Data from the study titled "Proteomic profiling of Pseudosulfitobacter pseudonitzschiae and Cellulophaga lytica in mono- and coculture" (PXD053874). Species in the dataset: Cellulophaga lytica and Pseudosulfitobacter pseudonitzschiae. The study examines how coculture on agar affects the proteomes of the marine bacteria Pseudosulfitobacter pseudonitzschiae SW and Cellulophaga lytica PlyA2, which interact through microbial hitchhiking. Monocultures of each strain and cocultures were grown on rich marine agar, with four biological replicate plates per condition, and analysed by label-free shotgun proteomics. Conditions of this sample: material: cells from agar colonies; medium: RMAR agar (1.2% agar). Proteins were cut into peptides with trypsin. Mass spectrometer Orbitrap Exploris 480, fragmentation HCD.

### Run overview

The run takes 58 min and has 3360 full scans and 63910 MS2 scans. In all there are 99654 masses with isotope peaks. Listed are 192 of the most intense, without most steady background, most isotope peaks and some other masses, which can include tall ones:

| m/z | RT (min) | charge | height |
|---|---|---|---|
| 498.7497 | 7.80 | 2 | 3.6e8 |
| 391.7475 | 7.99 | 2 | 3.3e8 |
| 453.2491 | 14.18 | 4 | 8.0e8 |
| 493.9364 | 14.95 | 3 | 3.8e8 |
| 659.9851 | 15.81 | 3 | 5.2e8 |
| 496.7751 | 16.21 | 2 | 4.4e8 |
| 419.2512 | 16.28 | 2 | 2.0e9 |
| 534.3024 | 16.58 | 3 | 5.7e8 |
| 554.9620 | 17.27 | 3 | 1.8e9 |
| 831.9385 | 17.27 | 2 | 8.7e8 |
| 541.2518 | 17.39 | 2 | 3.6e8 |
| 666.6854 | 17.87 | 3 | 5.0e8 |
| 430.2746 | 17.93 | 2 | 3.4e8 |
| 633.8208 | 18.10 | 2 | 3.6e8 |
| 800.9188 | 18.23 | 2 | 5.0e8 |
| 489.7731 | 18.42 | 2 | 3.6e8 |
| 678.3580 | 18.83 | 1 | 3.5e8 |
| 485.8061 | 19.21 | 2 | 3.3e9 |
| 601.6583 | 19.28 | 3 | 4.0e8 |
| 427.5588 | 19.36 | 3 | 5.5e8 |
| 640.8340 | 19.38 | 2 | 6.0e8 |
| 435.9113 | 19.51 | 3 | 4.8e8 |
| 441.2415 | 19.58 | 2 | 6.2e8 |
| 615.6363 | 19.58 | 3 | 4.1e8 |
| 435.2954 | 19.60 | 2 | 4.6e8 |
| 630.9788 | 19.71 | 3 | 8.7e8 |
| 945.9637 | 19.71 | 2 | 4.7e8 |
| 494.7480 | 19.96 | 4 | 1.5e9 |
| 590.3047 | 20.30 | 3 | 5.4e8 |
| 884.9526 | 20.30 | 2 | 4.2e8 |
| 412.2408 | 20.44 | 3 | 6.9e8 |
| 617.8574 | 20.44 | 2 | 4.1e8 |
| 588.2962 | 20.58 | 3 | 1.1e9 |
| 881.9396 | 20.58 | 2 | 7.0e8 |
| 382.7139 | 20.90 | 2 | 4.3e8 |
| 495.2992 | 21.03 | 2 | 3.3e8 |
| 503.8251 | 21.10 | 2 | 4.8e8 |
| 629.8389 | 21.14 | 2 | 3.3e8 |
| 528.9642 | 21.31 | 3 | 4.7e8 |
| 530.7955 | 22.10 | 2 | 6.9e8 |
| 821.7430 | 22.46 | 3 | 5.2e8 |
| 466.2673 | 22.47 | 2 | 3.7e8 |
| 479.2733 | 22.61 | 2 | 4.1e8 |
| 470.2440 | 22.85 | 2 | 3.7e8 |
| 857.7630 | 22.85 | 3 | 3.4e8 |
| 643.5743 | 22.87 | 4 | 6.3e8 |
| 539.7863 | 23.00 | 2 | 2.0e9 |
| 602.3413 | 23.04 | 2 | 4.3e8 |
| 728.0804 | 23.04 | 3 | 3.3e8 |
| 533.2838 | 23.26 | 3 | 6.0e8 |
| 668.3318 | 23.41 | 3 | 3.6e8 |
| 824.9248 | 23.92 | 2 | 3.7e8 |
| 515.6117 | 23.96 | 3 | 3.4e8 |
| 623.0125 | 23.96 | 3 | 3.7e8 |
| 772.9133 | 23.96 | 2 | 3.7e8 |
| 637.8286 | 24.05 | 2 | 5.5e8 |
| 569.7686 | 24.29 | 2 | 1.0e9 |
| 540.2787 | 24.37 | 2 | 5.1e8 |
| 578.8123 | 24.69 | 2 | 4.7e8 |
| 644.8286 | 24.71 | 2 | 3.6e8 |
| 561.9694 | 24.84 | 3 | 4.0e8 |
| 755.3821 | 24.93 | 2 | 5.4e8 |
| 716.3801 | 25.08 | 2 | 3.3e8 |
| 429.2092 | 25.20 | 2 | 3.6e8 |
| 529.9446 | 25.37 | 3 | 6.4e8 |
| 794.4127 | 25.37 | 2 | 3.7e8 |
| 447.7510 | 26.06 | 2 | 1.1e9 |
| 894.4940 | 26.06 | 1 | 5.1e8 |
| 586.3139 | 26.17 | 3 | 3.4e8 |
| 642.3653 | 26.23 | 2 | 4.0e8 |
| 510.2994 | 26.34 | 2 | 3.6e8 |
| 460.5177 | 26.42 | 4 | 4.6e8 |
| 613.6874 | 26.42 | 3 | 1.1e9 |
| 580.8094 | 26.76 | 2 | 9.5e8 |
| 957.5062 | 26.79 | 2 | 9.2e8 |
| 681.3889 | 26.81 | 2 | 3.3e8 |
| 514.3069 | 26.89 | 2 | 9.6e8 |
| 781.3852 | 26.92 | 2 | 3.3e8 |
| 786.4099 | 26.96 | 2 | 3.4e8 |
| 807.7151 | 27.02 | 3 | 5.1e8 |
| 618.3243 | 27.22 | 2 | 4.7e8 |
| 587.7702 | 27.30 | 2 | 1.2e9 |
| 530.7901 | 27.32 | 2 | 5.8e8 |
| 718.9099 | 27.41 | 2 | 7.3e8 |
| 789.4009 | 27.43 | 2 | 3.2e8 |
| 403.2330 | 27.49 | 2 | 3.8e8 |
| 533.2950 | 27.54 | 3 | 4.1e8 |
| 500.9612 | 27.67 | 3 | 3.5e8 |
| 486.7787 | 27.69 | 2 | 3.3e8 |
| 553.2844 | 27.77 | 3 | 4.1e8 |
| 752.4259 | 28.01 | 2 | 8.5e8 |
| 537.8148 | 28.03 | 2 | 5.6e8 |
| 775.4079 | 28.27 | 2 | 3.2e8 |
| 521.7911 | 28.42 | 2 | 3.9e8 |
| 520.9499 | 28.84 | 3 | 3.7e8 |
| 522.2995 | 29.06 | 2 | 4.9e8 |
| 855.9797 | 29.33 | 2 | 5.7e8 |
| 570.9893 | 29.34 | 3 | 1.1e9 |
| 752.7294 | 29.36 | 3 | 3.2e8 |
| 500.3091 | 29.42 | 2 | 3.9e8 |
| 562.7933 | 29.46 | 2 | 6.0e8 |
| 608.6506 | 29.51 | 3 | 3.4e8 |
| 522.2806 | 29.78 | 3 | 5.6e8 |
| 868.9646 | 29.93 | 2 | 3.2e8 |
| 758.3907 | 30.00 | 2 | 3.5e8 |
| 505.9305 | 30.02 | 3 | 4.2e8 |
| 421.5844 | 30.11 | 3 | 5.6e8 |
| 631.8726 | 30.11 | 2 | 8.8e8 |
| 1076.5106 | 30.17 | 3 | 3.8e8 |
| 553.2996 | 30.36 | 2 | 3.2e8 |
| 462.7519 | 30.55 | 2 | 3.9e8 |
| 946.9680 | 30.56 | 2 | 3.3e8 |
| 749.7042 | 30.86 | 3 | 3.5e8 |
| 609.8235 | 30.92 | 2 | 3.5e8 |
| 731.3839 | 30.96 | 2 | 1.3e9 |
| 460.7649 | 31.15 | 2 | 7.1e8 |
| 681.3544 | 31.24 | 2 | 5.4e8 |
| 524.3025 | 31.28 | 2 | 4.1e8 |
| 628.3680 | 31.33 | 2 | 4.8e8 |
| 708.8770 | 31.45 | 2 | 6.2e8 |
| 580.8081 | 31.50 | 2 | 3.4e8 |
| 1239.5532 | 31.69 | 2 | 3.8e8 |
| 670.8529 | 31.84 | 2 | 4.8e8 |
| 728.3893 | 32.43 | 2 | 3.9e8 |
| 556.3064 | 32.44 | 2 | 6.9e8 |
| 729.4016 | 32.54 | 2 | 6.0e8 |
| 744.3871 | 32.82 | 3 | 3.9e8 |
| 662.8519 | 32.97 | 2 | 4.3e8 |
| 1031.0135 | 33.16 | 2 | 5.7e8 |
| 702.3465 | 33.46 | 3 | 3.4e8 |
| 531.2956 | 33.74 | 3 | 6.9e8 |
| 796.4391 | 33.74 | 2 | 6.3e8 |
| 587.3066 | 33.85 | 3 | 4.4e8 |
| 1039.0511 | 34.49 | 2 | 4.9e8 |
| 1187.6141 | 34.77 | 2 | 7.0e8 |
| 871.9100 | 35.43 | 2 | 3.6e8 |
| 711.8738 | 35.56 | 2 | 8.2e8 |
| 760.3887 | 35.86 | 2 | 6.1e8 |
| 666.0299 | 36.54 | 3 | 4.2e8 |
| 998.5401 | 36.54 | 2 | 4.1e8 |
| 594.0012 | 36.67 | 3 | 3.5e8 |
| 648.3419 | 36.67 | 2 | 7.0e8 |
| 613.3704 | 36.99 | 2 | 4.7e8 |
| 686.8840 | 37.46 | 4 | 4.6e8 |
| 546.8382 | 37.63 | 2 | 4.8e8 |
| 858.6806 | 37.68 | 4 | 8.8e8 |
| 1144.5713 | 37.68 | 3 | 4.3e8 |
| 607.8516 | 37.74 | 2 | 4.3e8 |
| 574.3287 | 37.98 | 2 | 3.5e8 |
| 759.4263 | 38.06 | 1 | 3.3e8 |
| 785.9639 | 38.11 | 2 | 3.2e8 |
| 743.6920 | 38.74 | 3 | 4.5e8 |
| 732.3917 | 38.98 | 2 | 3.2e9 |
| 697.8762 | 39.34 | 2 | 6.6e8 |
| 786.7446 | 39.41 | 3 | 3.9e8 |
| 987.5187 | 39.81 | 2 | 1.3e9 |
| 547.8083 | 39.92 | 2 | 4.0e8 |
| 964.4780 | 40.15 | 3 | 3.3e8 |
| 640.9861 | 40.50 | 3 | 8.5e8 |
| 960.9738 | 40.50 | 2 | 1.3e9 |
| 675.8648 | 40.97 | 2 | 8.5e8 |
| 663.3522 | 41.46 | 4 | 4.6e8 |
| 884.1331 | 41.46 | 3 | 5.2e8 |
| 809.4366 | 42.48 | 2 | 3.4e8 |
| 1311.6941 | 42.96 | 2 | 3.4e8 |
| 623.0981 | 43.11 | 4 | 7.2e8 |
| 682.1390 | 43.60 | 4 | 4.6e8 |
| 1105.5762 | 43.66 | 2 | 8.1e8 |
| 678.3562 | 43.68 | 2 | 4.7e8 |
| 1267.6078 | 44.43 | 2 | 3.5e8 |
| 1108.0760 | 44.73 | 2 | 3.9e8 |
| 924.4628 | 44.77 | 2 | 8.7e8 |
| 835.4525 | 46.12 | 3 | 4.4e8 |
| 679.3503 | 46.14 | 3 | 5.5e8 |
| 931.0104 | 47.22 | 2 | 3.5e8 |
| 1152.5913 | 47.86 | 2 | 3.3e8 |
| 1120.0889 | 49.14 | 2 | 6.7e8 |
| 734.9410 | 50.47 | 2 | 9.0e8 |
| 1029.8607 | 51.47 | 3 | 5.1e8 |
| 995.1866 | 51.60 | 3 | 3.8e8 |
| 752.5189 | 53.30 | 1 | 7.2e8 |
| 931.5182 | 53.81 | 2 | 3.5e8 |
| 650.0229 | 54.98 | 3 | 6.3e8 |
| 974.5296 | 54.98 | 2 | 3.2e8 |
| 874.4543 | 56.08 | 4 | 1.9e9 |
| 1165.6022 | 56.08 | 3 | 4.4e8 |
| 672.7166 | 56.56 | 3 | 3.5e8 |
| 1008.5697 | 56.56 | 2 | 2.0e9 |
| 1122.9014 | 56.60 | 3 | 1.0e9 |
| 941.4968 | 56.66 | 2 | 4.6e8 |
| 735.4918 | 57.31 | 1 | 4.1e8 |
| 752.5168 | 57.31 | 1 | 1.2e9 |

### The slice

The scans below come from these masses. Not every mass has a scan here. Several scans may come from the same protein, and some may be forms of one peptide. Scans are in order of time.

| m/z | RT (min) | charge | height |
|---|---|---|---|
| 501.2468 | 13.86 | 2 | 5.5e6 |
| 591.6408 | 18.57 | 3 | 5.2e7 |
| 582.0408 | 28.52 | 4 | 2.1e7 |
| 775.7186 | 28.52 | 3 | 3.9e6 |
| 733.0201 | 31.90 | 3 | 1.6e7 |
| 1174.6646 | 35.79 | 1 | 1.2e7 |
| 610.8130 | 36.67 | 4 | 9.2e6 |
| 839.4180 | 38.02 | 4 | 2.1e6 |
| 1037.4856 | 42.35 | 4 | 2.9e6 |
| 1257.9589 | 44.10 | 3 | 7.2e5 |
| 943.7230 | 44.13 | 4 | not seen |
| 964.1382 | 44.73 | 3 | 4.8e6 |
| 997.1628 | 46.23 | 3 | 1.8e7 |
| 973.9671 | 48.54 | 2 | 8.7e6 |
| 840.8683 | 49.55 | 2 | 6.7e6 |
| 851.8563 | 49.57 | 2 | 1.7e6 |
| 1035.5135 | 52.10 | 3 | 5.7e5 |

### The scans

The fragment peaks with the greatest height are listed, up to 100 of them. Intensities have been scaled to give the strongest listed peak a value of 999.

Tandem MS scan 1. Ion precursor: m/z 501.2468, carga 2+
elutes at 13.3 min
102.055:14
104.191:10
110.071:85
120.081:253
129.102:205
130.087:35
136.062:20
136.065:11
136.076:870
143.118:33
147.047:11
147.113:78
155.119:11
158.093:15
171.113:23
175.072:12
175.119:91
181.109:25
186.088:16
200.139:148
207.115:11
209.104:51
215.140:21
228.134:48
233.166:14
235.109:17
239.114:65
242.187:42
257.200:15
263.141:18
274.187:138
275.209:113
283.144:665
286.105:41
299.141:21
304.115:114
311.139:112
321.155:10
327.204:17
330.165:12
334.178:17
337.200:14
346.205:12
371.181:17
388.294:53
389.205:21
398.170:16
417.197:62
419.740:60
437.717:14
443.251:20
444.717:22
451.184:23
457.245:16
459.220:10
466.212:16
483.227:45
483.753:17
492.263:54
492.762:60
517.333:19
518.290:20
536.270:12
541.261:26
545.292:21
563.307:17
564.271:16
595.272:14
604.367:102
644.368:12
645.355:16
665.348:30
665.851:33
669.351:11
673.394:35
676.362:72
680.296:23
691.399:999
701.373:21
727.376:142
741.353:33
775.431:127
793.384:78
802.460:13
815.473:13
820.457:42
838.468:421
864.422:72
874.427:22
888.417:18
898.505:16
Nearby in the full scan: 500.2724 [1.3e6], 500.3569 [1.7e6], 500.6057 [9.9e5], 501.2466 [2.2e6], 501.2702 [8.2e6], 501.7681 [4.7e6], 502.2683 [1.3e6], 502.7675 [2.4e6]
Proposed peptides: no peptide assigned
Seems to contain ions of: YFSSEIKK (2+), giving y1 147.113, y2 275.209, b2 311.139, y3 388.294, b3 398.170, y4 517.333, y5 604.367, y6 691.399, y7 838.468

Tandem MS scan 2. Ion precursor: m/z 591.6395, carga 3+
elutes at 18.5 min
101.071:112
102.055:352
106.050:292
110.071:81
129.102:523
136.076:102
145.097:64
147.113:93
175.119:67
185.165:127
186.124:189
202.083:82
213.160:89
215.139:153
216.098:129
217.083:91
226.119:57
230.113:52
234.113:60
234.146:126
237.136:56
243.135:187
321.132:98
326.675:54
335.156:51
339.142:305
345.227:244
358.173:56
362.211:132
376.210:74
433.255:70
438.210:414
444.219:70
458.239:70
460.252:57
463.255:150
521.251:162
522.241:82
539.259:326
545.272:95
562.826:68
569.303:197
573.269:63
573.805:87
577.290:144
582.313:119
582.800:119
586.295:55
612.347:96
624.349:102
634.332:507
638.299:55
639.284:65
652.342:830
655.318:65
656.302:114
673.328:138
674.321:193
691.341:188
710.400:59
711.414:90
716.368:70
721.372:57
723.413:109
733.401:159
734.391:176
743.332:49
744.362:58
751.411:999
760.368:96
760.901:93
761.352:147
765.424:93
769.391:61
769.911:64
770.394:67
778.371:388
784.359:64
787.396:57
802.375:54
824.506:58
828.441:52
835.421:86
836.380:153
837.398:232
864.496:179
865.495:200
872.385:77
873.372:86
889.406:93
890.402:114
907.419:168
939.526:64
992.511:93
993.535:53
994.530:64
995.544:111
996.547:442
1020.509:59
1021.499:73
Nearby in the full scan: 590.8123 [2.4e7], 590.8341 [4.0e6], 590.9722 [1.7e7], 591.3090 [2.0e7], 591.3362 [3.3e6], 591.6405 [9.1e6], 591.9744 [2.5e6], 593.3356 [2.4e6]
Proposed peptides: unknown
Seems to contain ions of: SNHVTLVLESNNKTQS (3+), giving y1 106.050, b2 202.083, y3 335.156, b3 339.142, b4 438.210, b5 539.259, y5 577.290, b6 652.342, y6 691.341, b7 751.411, y7 778.371, b8 864.496, b9 993.535

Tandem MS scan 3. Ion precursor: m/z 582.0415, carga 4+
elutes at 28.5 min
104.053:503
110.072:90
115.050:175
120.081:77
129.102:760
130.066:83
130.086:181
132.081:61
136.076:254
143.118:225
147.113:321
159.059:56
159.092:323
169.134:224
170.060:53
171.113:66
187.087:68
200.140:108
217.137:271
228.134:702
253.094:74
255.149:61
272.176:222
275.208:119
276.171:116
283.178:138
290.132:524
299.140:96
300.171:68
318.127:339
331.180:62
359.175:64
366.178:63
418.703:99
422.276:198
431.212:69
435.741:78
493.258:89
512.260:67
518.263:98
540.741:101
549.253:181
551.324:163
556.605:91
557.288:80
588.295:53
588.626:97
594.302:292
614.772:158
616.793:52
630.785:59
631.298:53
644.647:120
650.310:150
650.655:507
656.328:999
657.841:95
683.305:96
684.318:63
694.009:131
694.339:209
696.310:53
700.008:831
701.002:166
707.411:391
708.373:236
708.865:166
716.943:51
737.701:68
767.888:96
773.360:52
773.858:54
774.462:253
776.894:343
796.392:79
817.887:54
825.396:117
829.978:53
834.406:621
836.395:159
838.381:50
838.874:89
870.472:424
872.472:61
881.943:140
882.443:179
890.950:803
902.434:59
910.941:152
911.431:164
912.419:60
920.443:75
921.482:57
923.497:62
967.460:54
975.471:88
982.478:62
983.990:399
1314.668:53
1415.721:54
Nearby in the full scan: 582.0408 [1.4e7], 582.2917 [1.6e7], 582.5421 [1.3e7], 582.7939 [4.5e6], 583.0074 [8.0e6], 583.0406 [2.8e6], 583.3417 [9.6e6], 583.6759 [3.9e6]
Proposed peptides:
#1 GGLMWLDHTSNKDYGVEFKK, probability 0.99
Fragment ions:
147.113 y1
275.208 y2
422.276 y3
551.324 y4
707.411 y6
870.472 y7
435.741 y7(2+)
493.258 y8(2+)
1314.668 y11
657.841 y11(2+)
1415.721 y12
776.894 y13(2+)
518.263 y13(3+)
834.406 y14(2+)
556.605 y14(3+)
890.950 y15(2+)
594.302 y15(3+)
983.990 y16(2+)
656.328 y16(3+)
700.008 y17(3+)
737.701 y18(3+)
115.050 b2
228.134 b3
359.175 b4
773.360 b7
838.381 b15(2+)
684.318 b18(3+)
129.102 y1-H2O
130.086 y1-NH3
767.888 y13-H2O(2+)
825.396 y14-H2O(2+)
881.943 y15-H2O(2+)
882.443 y15-NH3(2+)
975.471 y16-NH3(2+)
200.140 a3
331.180 a4
143.118 internal GL-CO
171.113 internal GL
253.094 internal DH
272.176 internal WL-CO
276.171 internal FK
290.132 internal MW-CO
300.171 internal WL
318.127 internal MW
366.178 internal LDH
431.212 internal LMW
104.053 imm M
110.072 imm H
120.081 imm F
136.076 imm Y
159.092 imm W

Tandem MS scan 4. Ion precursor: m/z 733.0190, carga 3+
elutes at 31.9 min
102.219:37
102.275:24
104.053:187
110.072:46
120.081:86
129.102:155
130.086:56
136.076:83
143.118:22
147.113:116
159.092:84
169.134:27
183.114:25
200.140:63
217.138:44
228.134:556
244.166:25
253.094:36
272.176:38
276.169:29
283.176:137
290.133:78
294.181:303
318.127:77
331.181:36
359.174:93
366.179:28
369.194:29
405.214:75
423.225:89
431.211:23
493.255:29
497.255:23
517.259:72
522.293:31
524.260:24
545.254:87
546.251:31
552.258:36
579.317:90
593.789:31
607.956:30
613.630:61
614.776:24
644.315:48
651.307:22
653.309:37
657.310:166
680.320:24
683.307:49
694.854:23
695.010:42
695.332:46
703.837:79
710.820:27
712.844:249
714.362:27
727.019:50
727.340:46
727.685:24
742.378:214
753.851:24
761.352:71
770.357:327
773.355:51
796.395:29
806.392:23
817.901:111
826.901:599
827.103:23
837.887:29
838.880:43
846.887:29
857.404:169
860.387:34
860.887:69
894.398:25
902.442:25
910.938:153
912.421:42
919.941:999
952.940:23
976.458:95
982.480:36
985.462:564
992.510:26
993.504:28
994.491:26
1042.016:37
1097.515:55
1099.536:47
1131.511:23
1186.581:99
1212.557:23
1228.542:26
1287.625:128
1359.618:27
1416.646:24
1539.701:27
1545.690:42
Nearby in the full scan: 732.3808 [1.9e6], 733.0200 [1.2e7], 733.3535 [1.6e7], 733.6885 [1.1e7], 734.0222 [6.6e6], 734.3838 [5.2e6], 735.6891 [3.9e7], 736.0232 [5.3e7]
Relative to scan 3, the neutral mass is about 128.10 Da lighter. The peaks in common include scan 3's b3, b4 and y1. Moved by the same mass: scan 3's y3 to 294.181 (y2 here), y4 to 423.225 (y3 here), y6 to 579.317 (y5 here), y7 to 742.378 (y6 here), y11 to 1186.581 (y10 here).
Proposed peptides:
#1 GGLMWLDHTSNKDYGVEFK, probability 0.99
Fragment ions:
147.113 y1
294.181 y2
423.225 y3
522.293 y4
579.317 y5
742.378 y6
857.404 y7
493.255 y8(2+)
1099.536 y9
1186.581 y10
593.789 y10(2+)
1287.625 y11
644.315 y11(2+)
712.844 y12(2+)
1539.701 y13
770.357 y13(2+)
826.901 y14(2+)
919.941 y15(2+)
985.462 y16(2+)
657.310 y16(3+)
228.134 b3
359.174 b4
545.254 b5
1212.557 b11
129.102 y1-H2O
130.086 y1-NH3
276.169 y2-H2O
405.214 y3-H2O
703.837 y12-H2O(2+)
761.352 y13-H2O(2+)
817.901 y14-H2O(2+)
910.938 y15-H2O(2+)
976.458 y16-H2O(2+)
200.140 a3
331.181 a4
517.259 a5
727.019 prec-H2O(3+)
727.340 prec-NH3(3+)
253.094 internal DH
290.133 internal MW-CO
318.127 internal MW
366.179 internal LDH
431.211 internal LMW
552.258 internal WLDH
104.053 imm M
110.072 imm H
120.081 imm F
136.076 imm Y
159.092 imm W

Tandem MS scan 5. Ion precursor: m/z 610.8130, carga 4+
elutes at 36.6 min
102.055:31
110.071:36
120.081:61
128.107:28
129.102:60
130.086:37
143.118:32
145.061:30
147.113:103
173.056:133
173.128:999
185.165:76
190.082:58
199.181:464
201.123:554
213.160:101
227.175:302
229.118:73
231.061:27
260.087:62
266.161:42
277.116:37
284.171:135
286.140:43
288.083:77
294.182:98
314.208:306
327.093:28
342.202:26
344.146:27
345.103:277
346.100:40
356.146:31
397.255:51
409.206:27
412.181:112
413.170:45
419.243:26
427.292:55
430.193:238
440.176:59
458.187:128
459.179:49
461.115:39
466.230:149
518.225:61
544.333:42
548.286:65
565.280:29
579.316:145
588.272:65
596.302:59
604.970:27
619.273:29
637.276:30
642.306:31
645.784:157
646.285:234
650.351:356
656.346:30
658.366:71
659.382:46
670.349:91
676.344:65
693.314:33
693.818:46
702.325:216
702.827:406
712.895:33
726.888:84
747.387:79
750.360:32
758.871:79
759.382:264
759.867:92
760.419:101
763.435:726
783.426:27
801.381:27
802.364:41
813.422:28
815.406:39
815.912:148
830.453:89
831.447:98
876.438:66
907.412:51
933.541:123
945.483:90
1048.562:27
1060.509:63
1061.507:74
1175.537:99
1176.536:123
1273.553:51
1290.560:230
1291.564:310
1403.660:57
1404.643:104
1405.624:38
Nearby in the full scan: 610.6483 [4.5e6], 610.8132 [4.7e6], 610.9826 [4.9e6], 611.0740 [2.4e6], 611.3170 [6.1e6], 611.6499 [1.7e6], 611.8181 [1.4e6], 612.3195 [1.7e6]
Proposed peptides: unknown
Seems to contain ions of: SILLIDDDDATNFLHK (3+), giving y1 147.113, b2 201.123, y2 284.171, b3 314.208, y3 397.255, b4 427.292, y5 658.366, y7 830.453, y8 945.483, y9 1060.509, y10 1175.537, y11 1290.560

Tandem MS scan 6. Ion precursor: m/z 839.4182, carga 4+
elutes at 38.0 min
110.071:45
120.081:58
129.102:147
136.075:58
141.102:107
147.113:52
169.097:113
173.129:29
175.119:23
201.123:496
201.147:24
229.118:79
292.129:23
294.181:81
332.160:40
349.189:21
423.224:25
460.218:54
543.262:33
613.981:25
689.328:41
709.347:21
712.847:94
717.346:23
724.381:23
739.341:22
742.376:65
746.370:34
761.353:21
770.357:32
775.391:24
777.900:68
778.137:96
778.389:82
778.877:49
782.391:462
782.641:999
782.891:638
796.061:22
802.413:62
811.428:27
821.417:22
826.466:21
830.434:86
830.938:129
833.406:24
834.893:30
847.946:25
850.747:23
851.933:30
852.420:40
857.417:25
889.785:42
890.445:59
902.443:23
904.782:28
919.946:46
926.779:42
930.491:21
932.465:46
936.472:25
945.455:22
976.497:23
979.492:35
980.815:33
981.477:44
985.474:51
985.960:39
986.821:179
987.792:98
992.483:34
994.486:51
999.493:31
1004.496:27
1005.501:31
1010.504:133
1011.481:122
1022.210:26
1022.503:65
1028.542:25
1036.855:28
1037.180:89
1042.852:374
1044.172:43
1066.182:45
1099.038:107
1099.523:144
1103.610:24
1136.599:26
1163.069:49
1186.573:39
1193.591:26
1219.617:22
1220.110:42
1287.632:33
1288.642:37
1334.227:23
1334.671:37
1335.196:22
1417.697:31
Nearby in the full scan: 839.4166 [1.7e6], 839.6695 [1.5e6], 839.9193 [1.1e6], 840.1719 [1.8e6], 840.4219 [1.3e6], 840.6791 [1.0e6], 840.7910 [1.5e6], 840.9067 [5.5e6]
Compared with scan 4, this peptide measures about 1157.61 Da heavier. Recurring here: scan 4's y2, y3, y6, y10, y11, y12(2+), y13(2+) and y15(2+).
Proposed peptides:
#1 DIPAYQTQLKGGLMWLDHTSNKDYGVEFK, probability 0.99
Fragment ions:
147.113 y1
294.181 y2
423.224 y3
742.376 y6
1186.573 y10
1287.632 y11
712.847 y12(2+)
770.357 y13(2+)
919.946 y15(2+)
1099.038 y19(2+)
1163.069 y20(2+)
1219.617 y21(2+)
889.785 y23(3+)
932.465 y24(3+)
986.821 y25(3+)
1010.504 y26(3+)
1042.852 y27(3+)
782.391 y27(4+)
229.118 b2
851.933 b15(2+)
129.102 y1-H2O
761.353 y13-H2O(2+)
201.123 a2
332.160 internal PAY
460.218 internal PAYQ
689.328 internal PAYQTQ
110.071 imm H
120.081 imm F
136.075 imm Y
782.641 y27(4+) 13C
782.891 y27(4+) 13C2
1220.110 y21(2+) 13C
1288.642 y11 13C

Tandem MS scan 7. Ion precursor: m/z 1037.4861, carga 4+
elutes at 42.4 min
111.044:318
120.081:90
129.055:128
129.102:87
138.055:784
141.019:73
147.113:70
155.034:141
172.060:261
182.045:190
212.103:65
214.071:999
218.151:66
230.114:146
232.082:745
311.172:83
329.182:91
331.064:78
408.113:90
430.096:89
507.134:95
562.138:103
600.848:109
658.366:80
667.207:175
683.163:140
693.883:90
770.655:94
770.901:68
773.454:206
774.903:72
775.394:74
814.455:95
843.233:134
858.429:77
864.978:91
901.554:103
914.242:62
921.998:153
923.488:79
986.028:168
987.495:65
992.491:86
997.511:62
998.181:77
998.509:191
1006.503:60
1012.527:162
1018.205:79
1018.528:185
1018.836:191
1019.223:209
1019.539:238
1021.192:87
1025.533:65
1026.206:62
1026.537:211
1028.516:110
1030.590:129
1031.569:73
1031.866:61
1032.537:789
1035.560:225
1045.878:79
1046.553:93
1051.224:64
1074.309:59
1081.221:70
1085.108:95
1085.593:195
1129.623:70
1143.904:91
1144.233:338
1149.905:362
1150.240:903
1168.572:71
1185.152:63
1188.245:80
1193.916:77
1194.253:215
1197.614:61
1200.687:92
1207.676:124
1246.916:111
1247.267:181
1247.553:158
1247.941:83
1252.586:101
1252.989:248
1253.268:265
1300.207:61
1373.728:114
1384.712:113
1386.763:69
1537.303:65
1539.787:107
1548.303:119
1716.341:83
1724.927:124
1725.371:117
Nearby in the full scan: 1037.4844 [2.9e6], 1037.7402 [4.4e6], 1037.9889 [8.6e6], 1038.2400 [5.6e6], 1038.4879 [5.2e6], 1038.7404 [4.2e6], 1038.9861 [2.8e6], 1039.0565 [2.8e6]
Proposed peptides: no reliable match

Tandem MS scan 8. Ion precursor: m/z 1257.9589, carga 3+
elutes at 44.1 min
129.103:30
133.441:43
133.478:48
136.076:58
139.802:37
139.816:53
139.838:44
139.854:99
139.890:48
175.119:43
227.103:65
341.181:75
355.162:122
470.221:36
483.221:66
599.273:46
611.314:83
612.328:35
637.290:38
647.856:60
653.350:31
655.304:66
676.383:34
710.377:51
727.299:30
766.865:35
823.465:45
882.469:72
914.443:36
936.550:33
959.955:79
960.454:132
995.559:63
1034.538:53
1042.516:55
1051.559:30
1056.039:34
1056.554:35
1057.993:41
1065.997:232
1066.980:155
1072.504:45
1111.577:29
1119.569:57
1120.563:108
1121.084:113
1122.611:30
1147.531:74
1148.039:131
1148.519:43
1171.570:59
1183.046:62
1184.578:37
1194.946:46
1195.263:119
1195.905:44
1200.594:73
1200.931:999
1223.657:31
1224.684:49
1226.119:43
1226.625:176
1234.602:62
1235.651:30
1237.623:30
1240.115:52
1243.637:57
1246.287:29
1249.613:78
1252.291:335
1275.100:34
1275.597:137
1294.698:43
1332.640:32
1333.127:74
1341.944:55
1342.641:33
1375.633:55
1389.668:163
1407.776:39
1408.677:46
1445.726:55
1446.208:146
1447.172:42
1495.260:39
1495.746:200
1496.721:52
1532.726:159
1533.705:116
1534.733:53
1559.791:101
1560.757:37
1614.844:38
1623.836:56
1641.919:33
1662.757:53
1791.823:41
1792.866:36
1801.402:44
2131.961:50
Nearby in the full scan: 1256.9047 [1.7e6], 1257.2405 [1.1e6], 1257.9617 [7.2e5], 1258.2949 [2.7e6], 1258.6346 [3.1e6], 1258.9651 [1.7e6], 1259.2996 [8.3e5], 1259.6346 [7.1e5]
Proposed peptides:
#1 ATPEQQKVILDAIAYPDKEEPTYEQNFFSLMR, probability 0.99
Fragment ions:
175.119 y1
653.350 y5
914.443 y7
1042.516 y8
1171.570 y9
1532.726 y12
766.865 y12(2+)
959.955 y15(2+)
1065.997 y17(2+)
1147.531 y18(2+)
1183.046 y19(2+)
1275.100 y21(2+)
1332.640 y22(2+)
1445.726 y24(2+)
1495.260 y25(2+)
1200.594 y30(3+)
655.304 b6
882.469 b8
995.559 b9
1223.657 b11
612.328 b11(2+)
1294.698 b12
647.856 b12(2+)
1407.776 b13
1056.039 b19(2+)
1120.563 b20(2+)
637.290 b6-H2O
1111.577 b20-H2O(2+)
1252.291 prec-NH3(3+)
341.181 internal PDK
355.162 internal PEQ
483.221 internal PEQQ
599.273 internal PDKEE
611.314 internal PEQQK
136.076 imm Y
960.454 y15(2+) 13C
1148.039 y18(2+) 13C

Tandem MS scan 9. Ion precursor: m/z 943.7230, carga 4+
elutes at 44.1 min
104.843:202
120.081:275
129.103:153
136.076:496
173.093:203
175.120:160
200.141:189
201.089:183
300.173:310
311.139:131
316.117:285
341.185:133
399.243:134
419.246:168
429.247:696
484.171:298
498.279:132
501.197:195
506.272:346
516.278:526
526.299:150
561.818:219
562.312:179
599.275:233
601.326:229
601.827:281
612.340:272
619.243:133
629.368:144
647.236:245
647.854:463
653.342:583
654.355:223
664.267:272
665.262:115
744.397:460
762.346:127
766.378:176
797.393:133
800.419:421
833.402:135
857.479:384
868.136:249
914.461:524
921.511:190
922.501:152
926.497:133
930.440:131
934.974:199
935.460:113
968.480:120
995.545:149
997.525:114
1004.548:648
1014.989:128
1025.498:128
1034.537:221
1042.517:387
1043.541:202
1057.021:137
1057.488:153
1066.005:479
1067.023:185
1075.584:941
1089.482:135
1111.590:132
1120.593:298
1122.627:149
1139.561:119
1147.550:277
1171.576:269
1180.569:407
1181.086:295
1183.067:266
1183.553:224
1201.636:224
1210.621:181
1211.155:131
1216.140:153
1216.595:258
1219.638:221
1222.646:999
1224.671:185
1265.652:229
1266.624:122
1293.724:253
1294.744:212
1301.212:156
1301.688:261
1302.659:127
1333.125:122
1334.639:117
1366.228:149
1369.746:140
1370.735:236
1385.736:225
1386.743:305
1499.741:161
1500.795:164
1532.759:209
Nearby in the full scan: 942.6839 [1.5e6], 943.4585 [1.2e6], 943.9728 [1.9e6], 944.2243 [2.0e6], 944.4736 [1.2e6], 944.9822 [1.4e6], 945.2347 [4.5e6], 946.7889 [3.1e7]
The same neutral mass as scan 8, in a different charge state and at about the same time. Recurring here: scan 8's y5, y7, y8, y9, y12, y17(2+), y18(2+) and y19(2+).
Proposed peptides:
#1 ATPEQQKVILDAIAYPDKEEPTYEQNFFSLMR, probability 0.99
Fragment ions:
175.120 y1
419.246 y3
506.272 y4
653.342 y5
800.419 y6
914.461 y7
1042.517 y8
1171.576 y9
1334.639 y10
1532.759 y12
1066.005 y17(2+)
1147.550 y18(2+)
1183.067 y19(2+)
173.093 b2
995.545 b9
498.279 b9(2+)
612.340 b11(2+)
647.854 b12(2+)
1120.593 b20(2+)
1219.638 b22(2+)
1025.498 y8-NH3
1057.488 y17-NH3(2+)
1266.624 y21-NH3(2+)
766.378 b7-NH3
1111.590 b20-H2O(2+)
1210.621 b22-H2O(2+)
341.185 internal PDK
599.275 internal PDKEE
120.081 imm F
136.076 imm Y

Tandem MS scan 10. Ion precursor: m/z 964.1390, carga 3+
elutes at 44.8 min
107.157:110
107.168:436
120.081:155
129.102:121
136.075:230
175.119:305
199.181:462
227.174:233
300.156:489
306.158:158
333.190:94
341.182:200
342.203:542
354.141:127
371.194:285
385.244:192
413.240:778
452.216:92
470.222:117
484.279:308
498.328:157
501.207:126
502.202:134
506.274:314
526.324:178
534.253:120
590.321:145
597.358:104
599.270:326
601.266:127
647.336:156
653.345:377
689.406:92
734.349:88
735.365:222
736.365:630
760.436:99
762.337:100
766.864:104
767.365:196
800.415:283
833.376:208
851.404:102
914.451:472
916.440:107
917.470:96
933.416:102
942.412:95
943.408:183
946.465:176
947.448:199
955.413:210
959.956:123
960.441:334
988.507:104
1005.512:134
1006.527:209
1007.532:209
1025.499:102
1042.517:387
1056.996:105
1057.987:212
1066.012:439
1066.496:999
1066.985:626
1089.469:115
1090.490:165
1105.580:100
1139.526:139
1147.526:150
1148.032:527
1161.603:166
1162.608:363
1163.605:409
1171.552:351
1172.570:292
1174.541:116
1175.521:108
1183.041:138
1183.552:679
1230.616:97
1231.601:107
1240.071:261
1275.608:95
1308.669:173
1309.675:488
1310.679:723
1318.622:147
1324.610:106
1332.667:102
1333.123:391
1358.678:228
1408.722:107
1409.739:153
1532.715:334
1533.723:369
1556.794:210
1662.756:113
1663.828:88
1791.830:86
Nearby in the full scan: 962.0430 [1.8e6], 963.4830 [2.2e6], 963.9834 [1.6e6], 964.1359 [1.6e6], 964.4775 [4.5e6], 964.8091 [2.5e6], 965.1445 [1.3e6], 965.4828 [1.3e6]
Against scan 8, the neutral mass is about 881.46 Da lighter. The peaks in common include that scan's y8, y9, y12, y12(2+), y15(2+), y17(2+), y18(2+) and y19(2+). Shifted by that mass: that scan's b11 to 342.203 (b3 here), b12 to 413.240 (b4 here), b13 to 526.324 (b5 here).
Proposed peptides:
#1 ILDAIAYPDKEEPTYEQNFFSLMR, probability 0.99
Fragment ions:
175.119 y1
306.158 y2
506.274 y4
653.345 y5
800.415 y6
914.451 y7
1042.517 y8
1171.552 y9
1532.715 y12
766.864 y12(2+)
959.956 y15(2+)
1066.012 y17(2+)
1147.526 y18(2+)
1183.041 y19(2+)
227.174 b2
342.203 b3
413.240 b4
526.324 b5
597.358 b6
760.436 b7
1358.678 b12
1556.794 b14
1025.499 y8-NH3
1056.996 y17-H2O(2+)
1174.541 y19-NH3(2+)
916.440 b16-NH3(2+)
199.181 a2
385.244 a4
498.328 a5
300.156 internal LDA
341.182 internal PDK
371.194 internal DAIA
470.222 internal PDKE
599.270 internal PDKEE
120.081 imm F
136.075 imm Y
1533.723 y12 13C

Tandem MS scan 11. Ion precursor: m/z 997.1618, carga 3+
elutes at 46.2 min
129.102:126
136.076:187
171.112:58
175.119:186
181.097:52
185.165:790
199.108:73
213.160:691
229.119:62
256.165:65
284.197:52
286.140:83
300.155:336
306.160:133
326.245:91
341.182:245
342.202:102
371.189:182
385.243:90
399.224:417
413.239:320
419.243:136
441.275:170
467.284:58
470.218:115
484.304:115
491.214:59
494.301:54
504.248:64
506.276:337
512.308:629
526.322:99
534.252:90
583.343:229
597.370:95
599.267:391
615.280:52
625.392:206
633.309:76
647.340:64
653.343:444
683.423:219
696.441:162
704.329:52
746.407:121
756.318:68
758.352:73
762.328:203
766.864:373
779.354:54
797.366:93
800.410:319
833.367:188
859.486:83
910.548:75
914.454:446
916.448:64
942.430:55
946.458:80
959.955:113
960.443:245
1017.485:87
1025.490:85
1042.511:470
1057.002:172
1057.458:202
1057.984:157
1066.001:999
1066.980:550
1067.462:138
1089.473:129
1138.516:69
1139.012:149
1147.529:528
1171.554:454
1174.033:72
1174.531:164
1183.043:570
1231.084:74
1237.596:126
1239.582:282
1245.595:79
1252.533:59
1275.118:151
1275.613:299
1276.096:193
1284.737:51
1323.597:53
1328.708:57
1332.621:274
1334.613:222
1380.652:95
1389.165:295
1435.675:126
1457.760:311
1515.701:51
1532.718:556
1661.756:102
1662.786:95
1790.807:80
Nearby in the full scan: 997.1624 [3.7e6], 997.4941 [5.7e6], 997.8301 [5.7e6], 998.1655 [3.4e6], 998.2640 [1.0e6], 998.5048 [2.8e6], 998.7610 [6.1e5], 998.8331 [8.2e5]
Relative to scan 10, the neutral mass is about 99.07 Da heavier. The peaks in common include that scan's y8, y9, y12, y12(2+), y15(2+), y17(2+), y18(2+) and y19(2+). Shifted by that mass: scan 10's b2 to 326.245 (b3 here), b3 to 441.275 (b4 here), b4 to 512.308 (b5 here), b5 to 625.392 (b6 here), b7 to 859.486 (b8 here).
Proposed peptides:
#1 VILDAIAYPDKEEPTYEQNFFSLMR, probability 0.99
Fragment ions:
175.119 y1
306.160 y2
419.243 y3
506.276 y4
653.343 y5
800.410 y6
914.454 y7
1042.511 y8
1171.554 y9
1334.613 y10
1435.675 y11
1532.718 y12
766.864 y12(2+)
1661.756 y13
1790.807 y14
959.955 y15(2+)
1066.001 y17(2+)
1147.529 y18(2+)
1183.043 y19(2+)
1239.582 y20(2+)
1275.118 y21(2+)
1332.621 y22(2+)
1389.165 y23(2+)
213.160 b2
326.245 b3
441.275 b4
512.308 b5
625.392 b6
859.486 b8
1328.708 b12
1457.760 b13
1025.490 y8-NH3
1515.701 y12-NH3
758.352 y12-NH3(2+)
1057.002 y17-H2O(2+)
1138.516 y18-H2O(2+)
1139.012 y18-NH3(2+)
1174.033 y19-H2O(2+)
1174.531 y19-NH3(2+)
1231.084 y20-NH3(2+)
1323.597 y22-H2O(2+)
1380.652 y23-NH3(2+)
494.301 b5-H2O
185.165 a2
171.112 internal PT-CO
181.097 internal PT-H2O
199.108 internal PT
229.119 internal LD
256.165 internal AIA
300.155 internal LDA
341.182 internal PDK
342.202 internal ILD
413.239 internal ILDA
491.214 internal EPTY
504.248 internal YPDK
599.267 internal PDKEE
136.076 imm Y
1275.613 y21(2+) 13C

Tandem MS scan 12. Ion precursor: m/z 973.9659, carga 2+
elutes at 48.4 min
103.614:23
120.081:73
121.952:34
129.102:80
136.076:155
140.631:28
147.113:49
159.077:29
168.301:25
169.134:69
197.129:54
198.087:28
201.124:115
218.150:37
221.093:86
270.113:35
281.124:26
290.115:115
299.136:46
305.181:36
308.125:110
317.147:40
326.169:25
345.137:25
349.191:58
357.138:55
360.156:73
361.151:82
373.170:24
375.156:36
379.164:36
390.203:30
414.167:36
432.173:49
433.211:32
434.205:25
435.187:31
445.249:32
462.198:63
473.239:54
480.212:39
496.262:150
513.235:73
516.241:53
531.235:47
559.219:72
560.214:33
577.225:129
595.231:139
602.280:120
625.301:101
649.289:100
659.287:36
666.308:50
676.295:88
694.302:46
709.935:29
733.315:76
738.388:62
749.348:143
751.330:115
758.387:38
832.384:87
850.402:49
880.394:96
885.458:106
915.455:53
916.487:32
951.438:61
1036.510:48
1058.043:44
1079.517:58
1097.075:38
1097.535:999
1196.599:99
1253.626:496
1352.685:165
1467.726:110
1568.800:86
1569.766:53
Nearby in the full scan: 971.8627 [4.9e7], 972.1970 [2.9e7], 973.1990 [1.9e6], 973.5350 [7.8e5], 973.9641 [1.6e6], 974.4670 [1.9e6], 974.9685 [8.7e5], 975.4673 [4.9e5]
Proposed peptides:
#1 YGSATDVGVPDFIEFMAK, probability 0.99
Fragment ions:
147.113 y1
218.150 y2
349.191 y3
496.262 y4
625.301 y5
738.388 y6
885.458 y7
1097.535 y9
1196.599 y10
1253.626 y11
1352.685 y12
1467.726 y13
221.093 b2
308.125 b3
379.164 b4
480.212 b5
595.231 b6
694.302 b7
751.330 b8
850.402 b9
129.102 y1-H2O
201.124 y2-NH3
1079.517 y9-H2O
290.115 b3-H2O
361.151 b4-H2O
462.198 b5-H2O
577.225 b6-H2O
676.295 b7-H2O
733.315 b8-H2O
832.384 b9-H2O
666.308 a7
159.077 internal SA
169.134 internal VP-CO
197.129 internal VP
317.147 internal GSAT
360.156 internal PDF
373.170 internal TDVG
390.203 internal FIE
473.239 internal PDFI
602.280 internal PDFIE
749.348 internal PDFIEF
120.081 imm F
136.076 imm Y

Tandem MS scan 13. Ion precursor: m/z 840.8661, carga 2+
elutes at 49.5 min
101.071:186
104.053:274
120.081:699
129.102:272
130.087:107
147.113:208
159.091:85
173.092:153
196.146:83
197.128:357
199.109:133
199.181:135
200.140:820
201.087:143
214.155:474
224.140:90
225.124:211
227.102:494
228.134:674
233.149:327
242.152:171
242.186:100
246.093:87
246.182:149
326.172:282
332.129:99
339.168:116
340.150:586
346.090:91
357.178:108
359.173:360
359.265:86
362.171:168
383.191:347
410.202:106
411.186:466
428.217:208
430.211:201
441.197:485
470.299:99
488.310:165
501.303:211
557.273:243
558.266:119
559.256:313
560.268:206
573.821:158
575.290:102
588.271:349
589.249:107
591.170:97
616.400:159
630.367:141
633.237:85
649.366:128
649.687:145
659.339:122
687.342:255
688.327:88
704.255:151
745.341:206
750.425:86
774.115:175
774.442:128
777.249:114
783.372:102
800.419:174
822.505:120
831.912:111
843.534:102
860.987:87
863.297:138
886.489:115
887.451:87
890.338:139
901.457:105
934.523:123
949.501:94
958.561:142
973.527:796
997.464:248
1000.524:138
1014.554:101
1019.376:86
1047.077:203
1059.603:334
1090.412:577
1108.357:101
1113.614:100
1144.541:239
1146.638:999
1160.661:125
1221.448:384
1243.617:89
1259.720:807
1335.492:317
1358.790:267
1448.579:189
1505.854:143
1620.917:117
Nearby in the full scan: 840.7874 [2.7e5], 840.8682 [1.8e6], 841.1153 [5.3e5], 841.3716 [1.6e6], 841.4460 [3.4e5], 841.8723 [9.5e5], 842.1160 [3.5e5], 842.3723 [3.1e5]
Proposed peptides:
#1 NIMAEWDDDMNLIT, probability 0.99
Fragment ions:
233.149 y2
228.134 b2
359.173 b3
430.211 b4
559.256 b5
745.341 b6
1090.412 b9
1221.448 b10
1335.492 b11
1448.579 b12
688.327 y6-H2O
200.140 a2
332.129 internal MAE
346.090 internal DDD
104.053 imm M
159.091 imm W

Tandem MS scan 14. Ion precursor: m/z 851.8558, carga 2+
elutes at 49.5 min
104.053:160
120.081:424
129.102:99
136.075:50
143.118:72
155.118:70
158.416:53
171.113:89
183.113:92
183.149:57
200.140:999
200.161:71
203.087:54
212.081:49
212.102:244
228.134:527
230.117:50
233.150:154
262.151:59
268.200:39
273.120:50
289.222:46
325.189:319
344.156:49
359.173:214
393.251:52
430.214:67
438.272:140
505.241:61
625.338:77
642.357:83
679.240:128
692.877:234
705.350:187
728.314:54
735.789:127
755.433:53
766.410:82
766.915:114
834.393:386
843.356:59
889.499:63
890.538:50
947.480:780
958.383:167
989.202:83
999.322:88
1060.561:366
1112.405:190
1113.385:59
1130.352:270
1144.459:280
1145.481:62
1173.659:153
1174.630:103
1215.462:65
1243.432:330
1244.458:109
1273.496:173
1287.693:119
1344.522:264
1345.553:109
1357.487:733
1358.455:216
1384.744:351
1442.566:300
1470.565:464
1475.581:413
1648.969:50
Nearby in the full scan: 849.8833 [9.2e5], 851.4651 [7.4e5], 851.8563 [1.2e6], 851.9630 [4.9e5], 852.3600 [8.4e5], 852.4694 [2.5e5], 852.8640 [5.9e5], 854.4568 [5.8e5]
Against scan 13, the neutral mass is about 21.98 Da heavier. The peaks in common include that scan's b2, b3, b4 and y2. Shifted by that mass: scan 13's b9 to 1112.405, b10 to 1243.432, b11 to 1357.487, b12 to 1470.565.
Proposed peptides:
#1 NIMAEWDDDMNLIT and a sodium ion in place of a proton (+21.982 Da), position not fixed by the fragments, probability 0.90
Fragment ions:
233.150 y2
728.314 y6
843.356 y7
958.383 y8
1144.459 y9
1273.496 y10
1344.522 y11
1475.581 y12
228.134 b2
359.173 b3
430.214 b4
1112.405 b9
1243.432 b10
1357.487 b11
1470.565 b12
200.140 a2
1442.566 a12
203.087 internal MA
104.053 imm M

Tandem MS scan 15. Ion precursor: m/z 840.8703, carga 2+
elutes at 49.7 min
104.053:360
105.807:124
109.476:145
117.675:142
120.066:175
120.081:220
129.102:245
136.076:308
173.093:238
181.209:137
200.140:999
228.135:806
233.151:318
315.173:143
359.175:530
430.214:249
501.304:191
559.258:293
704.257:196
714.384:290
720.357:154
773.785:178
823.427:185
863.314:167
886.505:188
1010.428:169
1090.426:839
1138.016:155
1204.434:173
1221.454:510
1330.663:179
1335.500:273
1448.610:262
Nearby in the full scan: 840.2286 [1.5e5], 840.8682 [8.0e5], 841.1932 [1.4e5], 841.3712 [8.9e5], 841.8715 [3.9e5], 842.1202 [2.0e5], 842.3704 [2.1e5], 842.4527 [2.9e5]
Same precursor as scan 13 and at about the same time. Shared peaks include scan 13's b3, b4, b5, b9, b10, b11, b12 and y2.
Proposed peptides:
#1 NIMAEWDDDMNLIT, probability 0.99
Fragment ions:
120.066 y1
233.151 y2
228.135 b2
359.175 b3
430.214 b4
559.258 b5
1090.426 b9
1221.454 b10
1335.500 b11
1448.610 b12
1204.434 b10-NH3
200.140 a2
104.053 imm M

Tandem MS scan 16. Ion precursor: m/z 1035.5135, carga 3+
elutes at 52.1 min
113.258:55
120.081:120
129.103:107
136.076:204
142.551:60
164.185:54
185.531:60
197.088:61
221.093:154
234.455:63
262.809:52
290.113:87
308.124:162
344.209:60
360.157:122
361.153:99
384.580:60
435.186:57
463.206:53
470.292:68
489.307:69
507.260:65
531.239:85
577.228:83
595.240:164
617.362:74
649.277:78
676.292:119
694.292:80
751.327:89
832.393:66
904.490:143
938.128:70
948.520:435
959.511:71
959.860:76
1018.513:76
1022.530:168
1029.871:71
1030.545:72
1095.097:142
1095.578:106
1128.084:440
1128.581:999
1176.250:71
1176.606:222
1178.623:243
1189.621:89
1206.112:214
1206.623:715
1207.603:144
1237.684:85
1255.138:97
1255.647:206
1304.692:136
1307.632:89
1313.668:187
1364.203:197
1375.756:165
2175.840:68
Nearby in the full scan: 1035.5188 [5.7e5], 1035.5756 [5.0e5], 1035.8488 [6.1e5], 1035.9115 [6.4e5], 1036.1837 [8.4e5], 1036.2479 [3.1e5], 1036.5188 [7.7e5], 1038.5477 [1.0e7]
Compared with scan 12, this peptide measures about 1157.60 Da heavier. The peaks in common include scan 12's b2, b3, b6, b7 and b8. Shifted by that mass: scan 12's y2 to 1375.756 (y12 here).
Proposed peptides:
#1 YGSATDVGVPDFIEFMAKDIPAYQTQLK, probability 0.90
Fragment ions:
489.307 y4
617.362 y5
948.520 y8
1176.606 y10
1375.756 y12
1128.084 y19(2+)
1206.112 y21(2+)
1255.647 y22(2+)
221.093 b2
308.124 b3
595.240 b6
694.292 b7
751.327 b8
129.103 y1-H2O
290.113 b3-H2O
361.153 b4-H2O
577.228 b6-H2O
676.292 b7-H2O
832.393 b9-H2O
360.157 internal PDF
120.081 imm F
136.076 imm Y
1128.581 y19(2+) 13C

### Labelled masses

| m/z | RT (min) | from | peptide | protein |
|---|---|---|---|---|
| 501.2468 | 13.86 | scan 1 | unknown | - |
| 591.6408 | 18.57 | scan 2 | unknown | - |
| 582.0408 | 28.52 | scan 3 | GGLMWLDHTSNKDYGVEFKK | Tat (Twin-arginine translocation) pathway signal sequence domain protein (F0RIR2) |
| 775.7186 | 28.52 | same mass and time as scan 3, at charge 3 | GGLMWLDHTSNKDYGVEFKK | Tat (Twin-arginine translocation) pathway signal sequence domain protein (F0RIR2) |
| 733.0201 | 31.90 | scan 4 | GGLMWLDHTSNKDYGVEFK | Tat (Twin-arginine translocation) pathway signal sequence domain protein (F0RIR2) |
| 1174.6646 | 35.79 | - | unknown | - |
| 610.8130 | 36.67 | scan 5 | unknown | - |
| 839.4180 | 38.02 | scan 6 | DIPAYQTQLKGGLMWLDHTSNKDYGVEFK | Tat (Twin-arginine translocation) pathway signal sequence domain protein (F0RIR2) |
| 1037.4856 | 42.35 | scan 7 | unknown | - |
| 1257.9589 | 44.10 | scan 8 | ATPEQQKVILDAIAYPDKEEPTYEQNFFSLMR | Tat (Twin-arginine translocation) pathway signal sequence domain protein (F0RIR2) |
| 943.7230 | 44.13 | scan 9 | ATPEQQKVILDAIAYPDKEEPTYEQNFFSLMR | Tat (Twin-arginine translocation) pathway signal sequence domain protein (F0RIR2) |
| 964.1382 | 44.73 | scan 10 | ILDAIAYPDKEEPTYEQNFFSLMR | Tat (Twin-arginine translocation) pathway signal sequence domain protein (F0RIR2) |
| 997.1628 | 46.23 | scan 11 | VILDAIAYPDKEEPTYEQNFFSLMR | Tat (Twin-arginine translocation) pathway signal sequence domain protein (F0RIR2) |
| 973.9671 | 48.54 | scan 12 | YGSATDVGVPDFIEFMAK | Tat (Twin-arginine translocation) pathway signal sequence domain protein (F0RIR2) |
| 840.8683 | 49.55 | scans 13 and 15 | NIMAEWDDDMNLIT | Tat (Twin-arginine translocation) pathway signal sequence domain protein (F0RIR2) |
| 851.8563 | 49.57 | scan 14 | NIMAEWDDDMNLIT with a sodium ion in place of a proton (+21.982 Da) (unlocalised) | Tat (Twin-arginine translocation) pathway signal sequence domain protein (F0RIR2) |
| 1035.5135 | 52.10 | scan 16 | YGSATDVGVPDFIEFMAKDIPAYQTQLK | Tat (Twin-arginine translocation) pathway signal sequence domain protein (F0RIR2) |

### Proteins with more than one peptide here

- Scans 3, 4, 6, 8, 9, 10, 11, 12, 13, 14, 15 and 16: 9 peptides of Tat (Twin-arginine translocation) pathway signal sequence domain protein (Celly_2589, F0RIR2). These scans cover residues 86-165 and 222-235 of its 235 residues.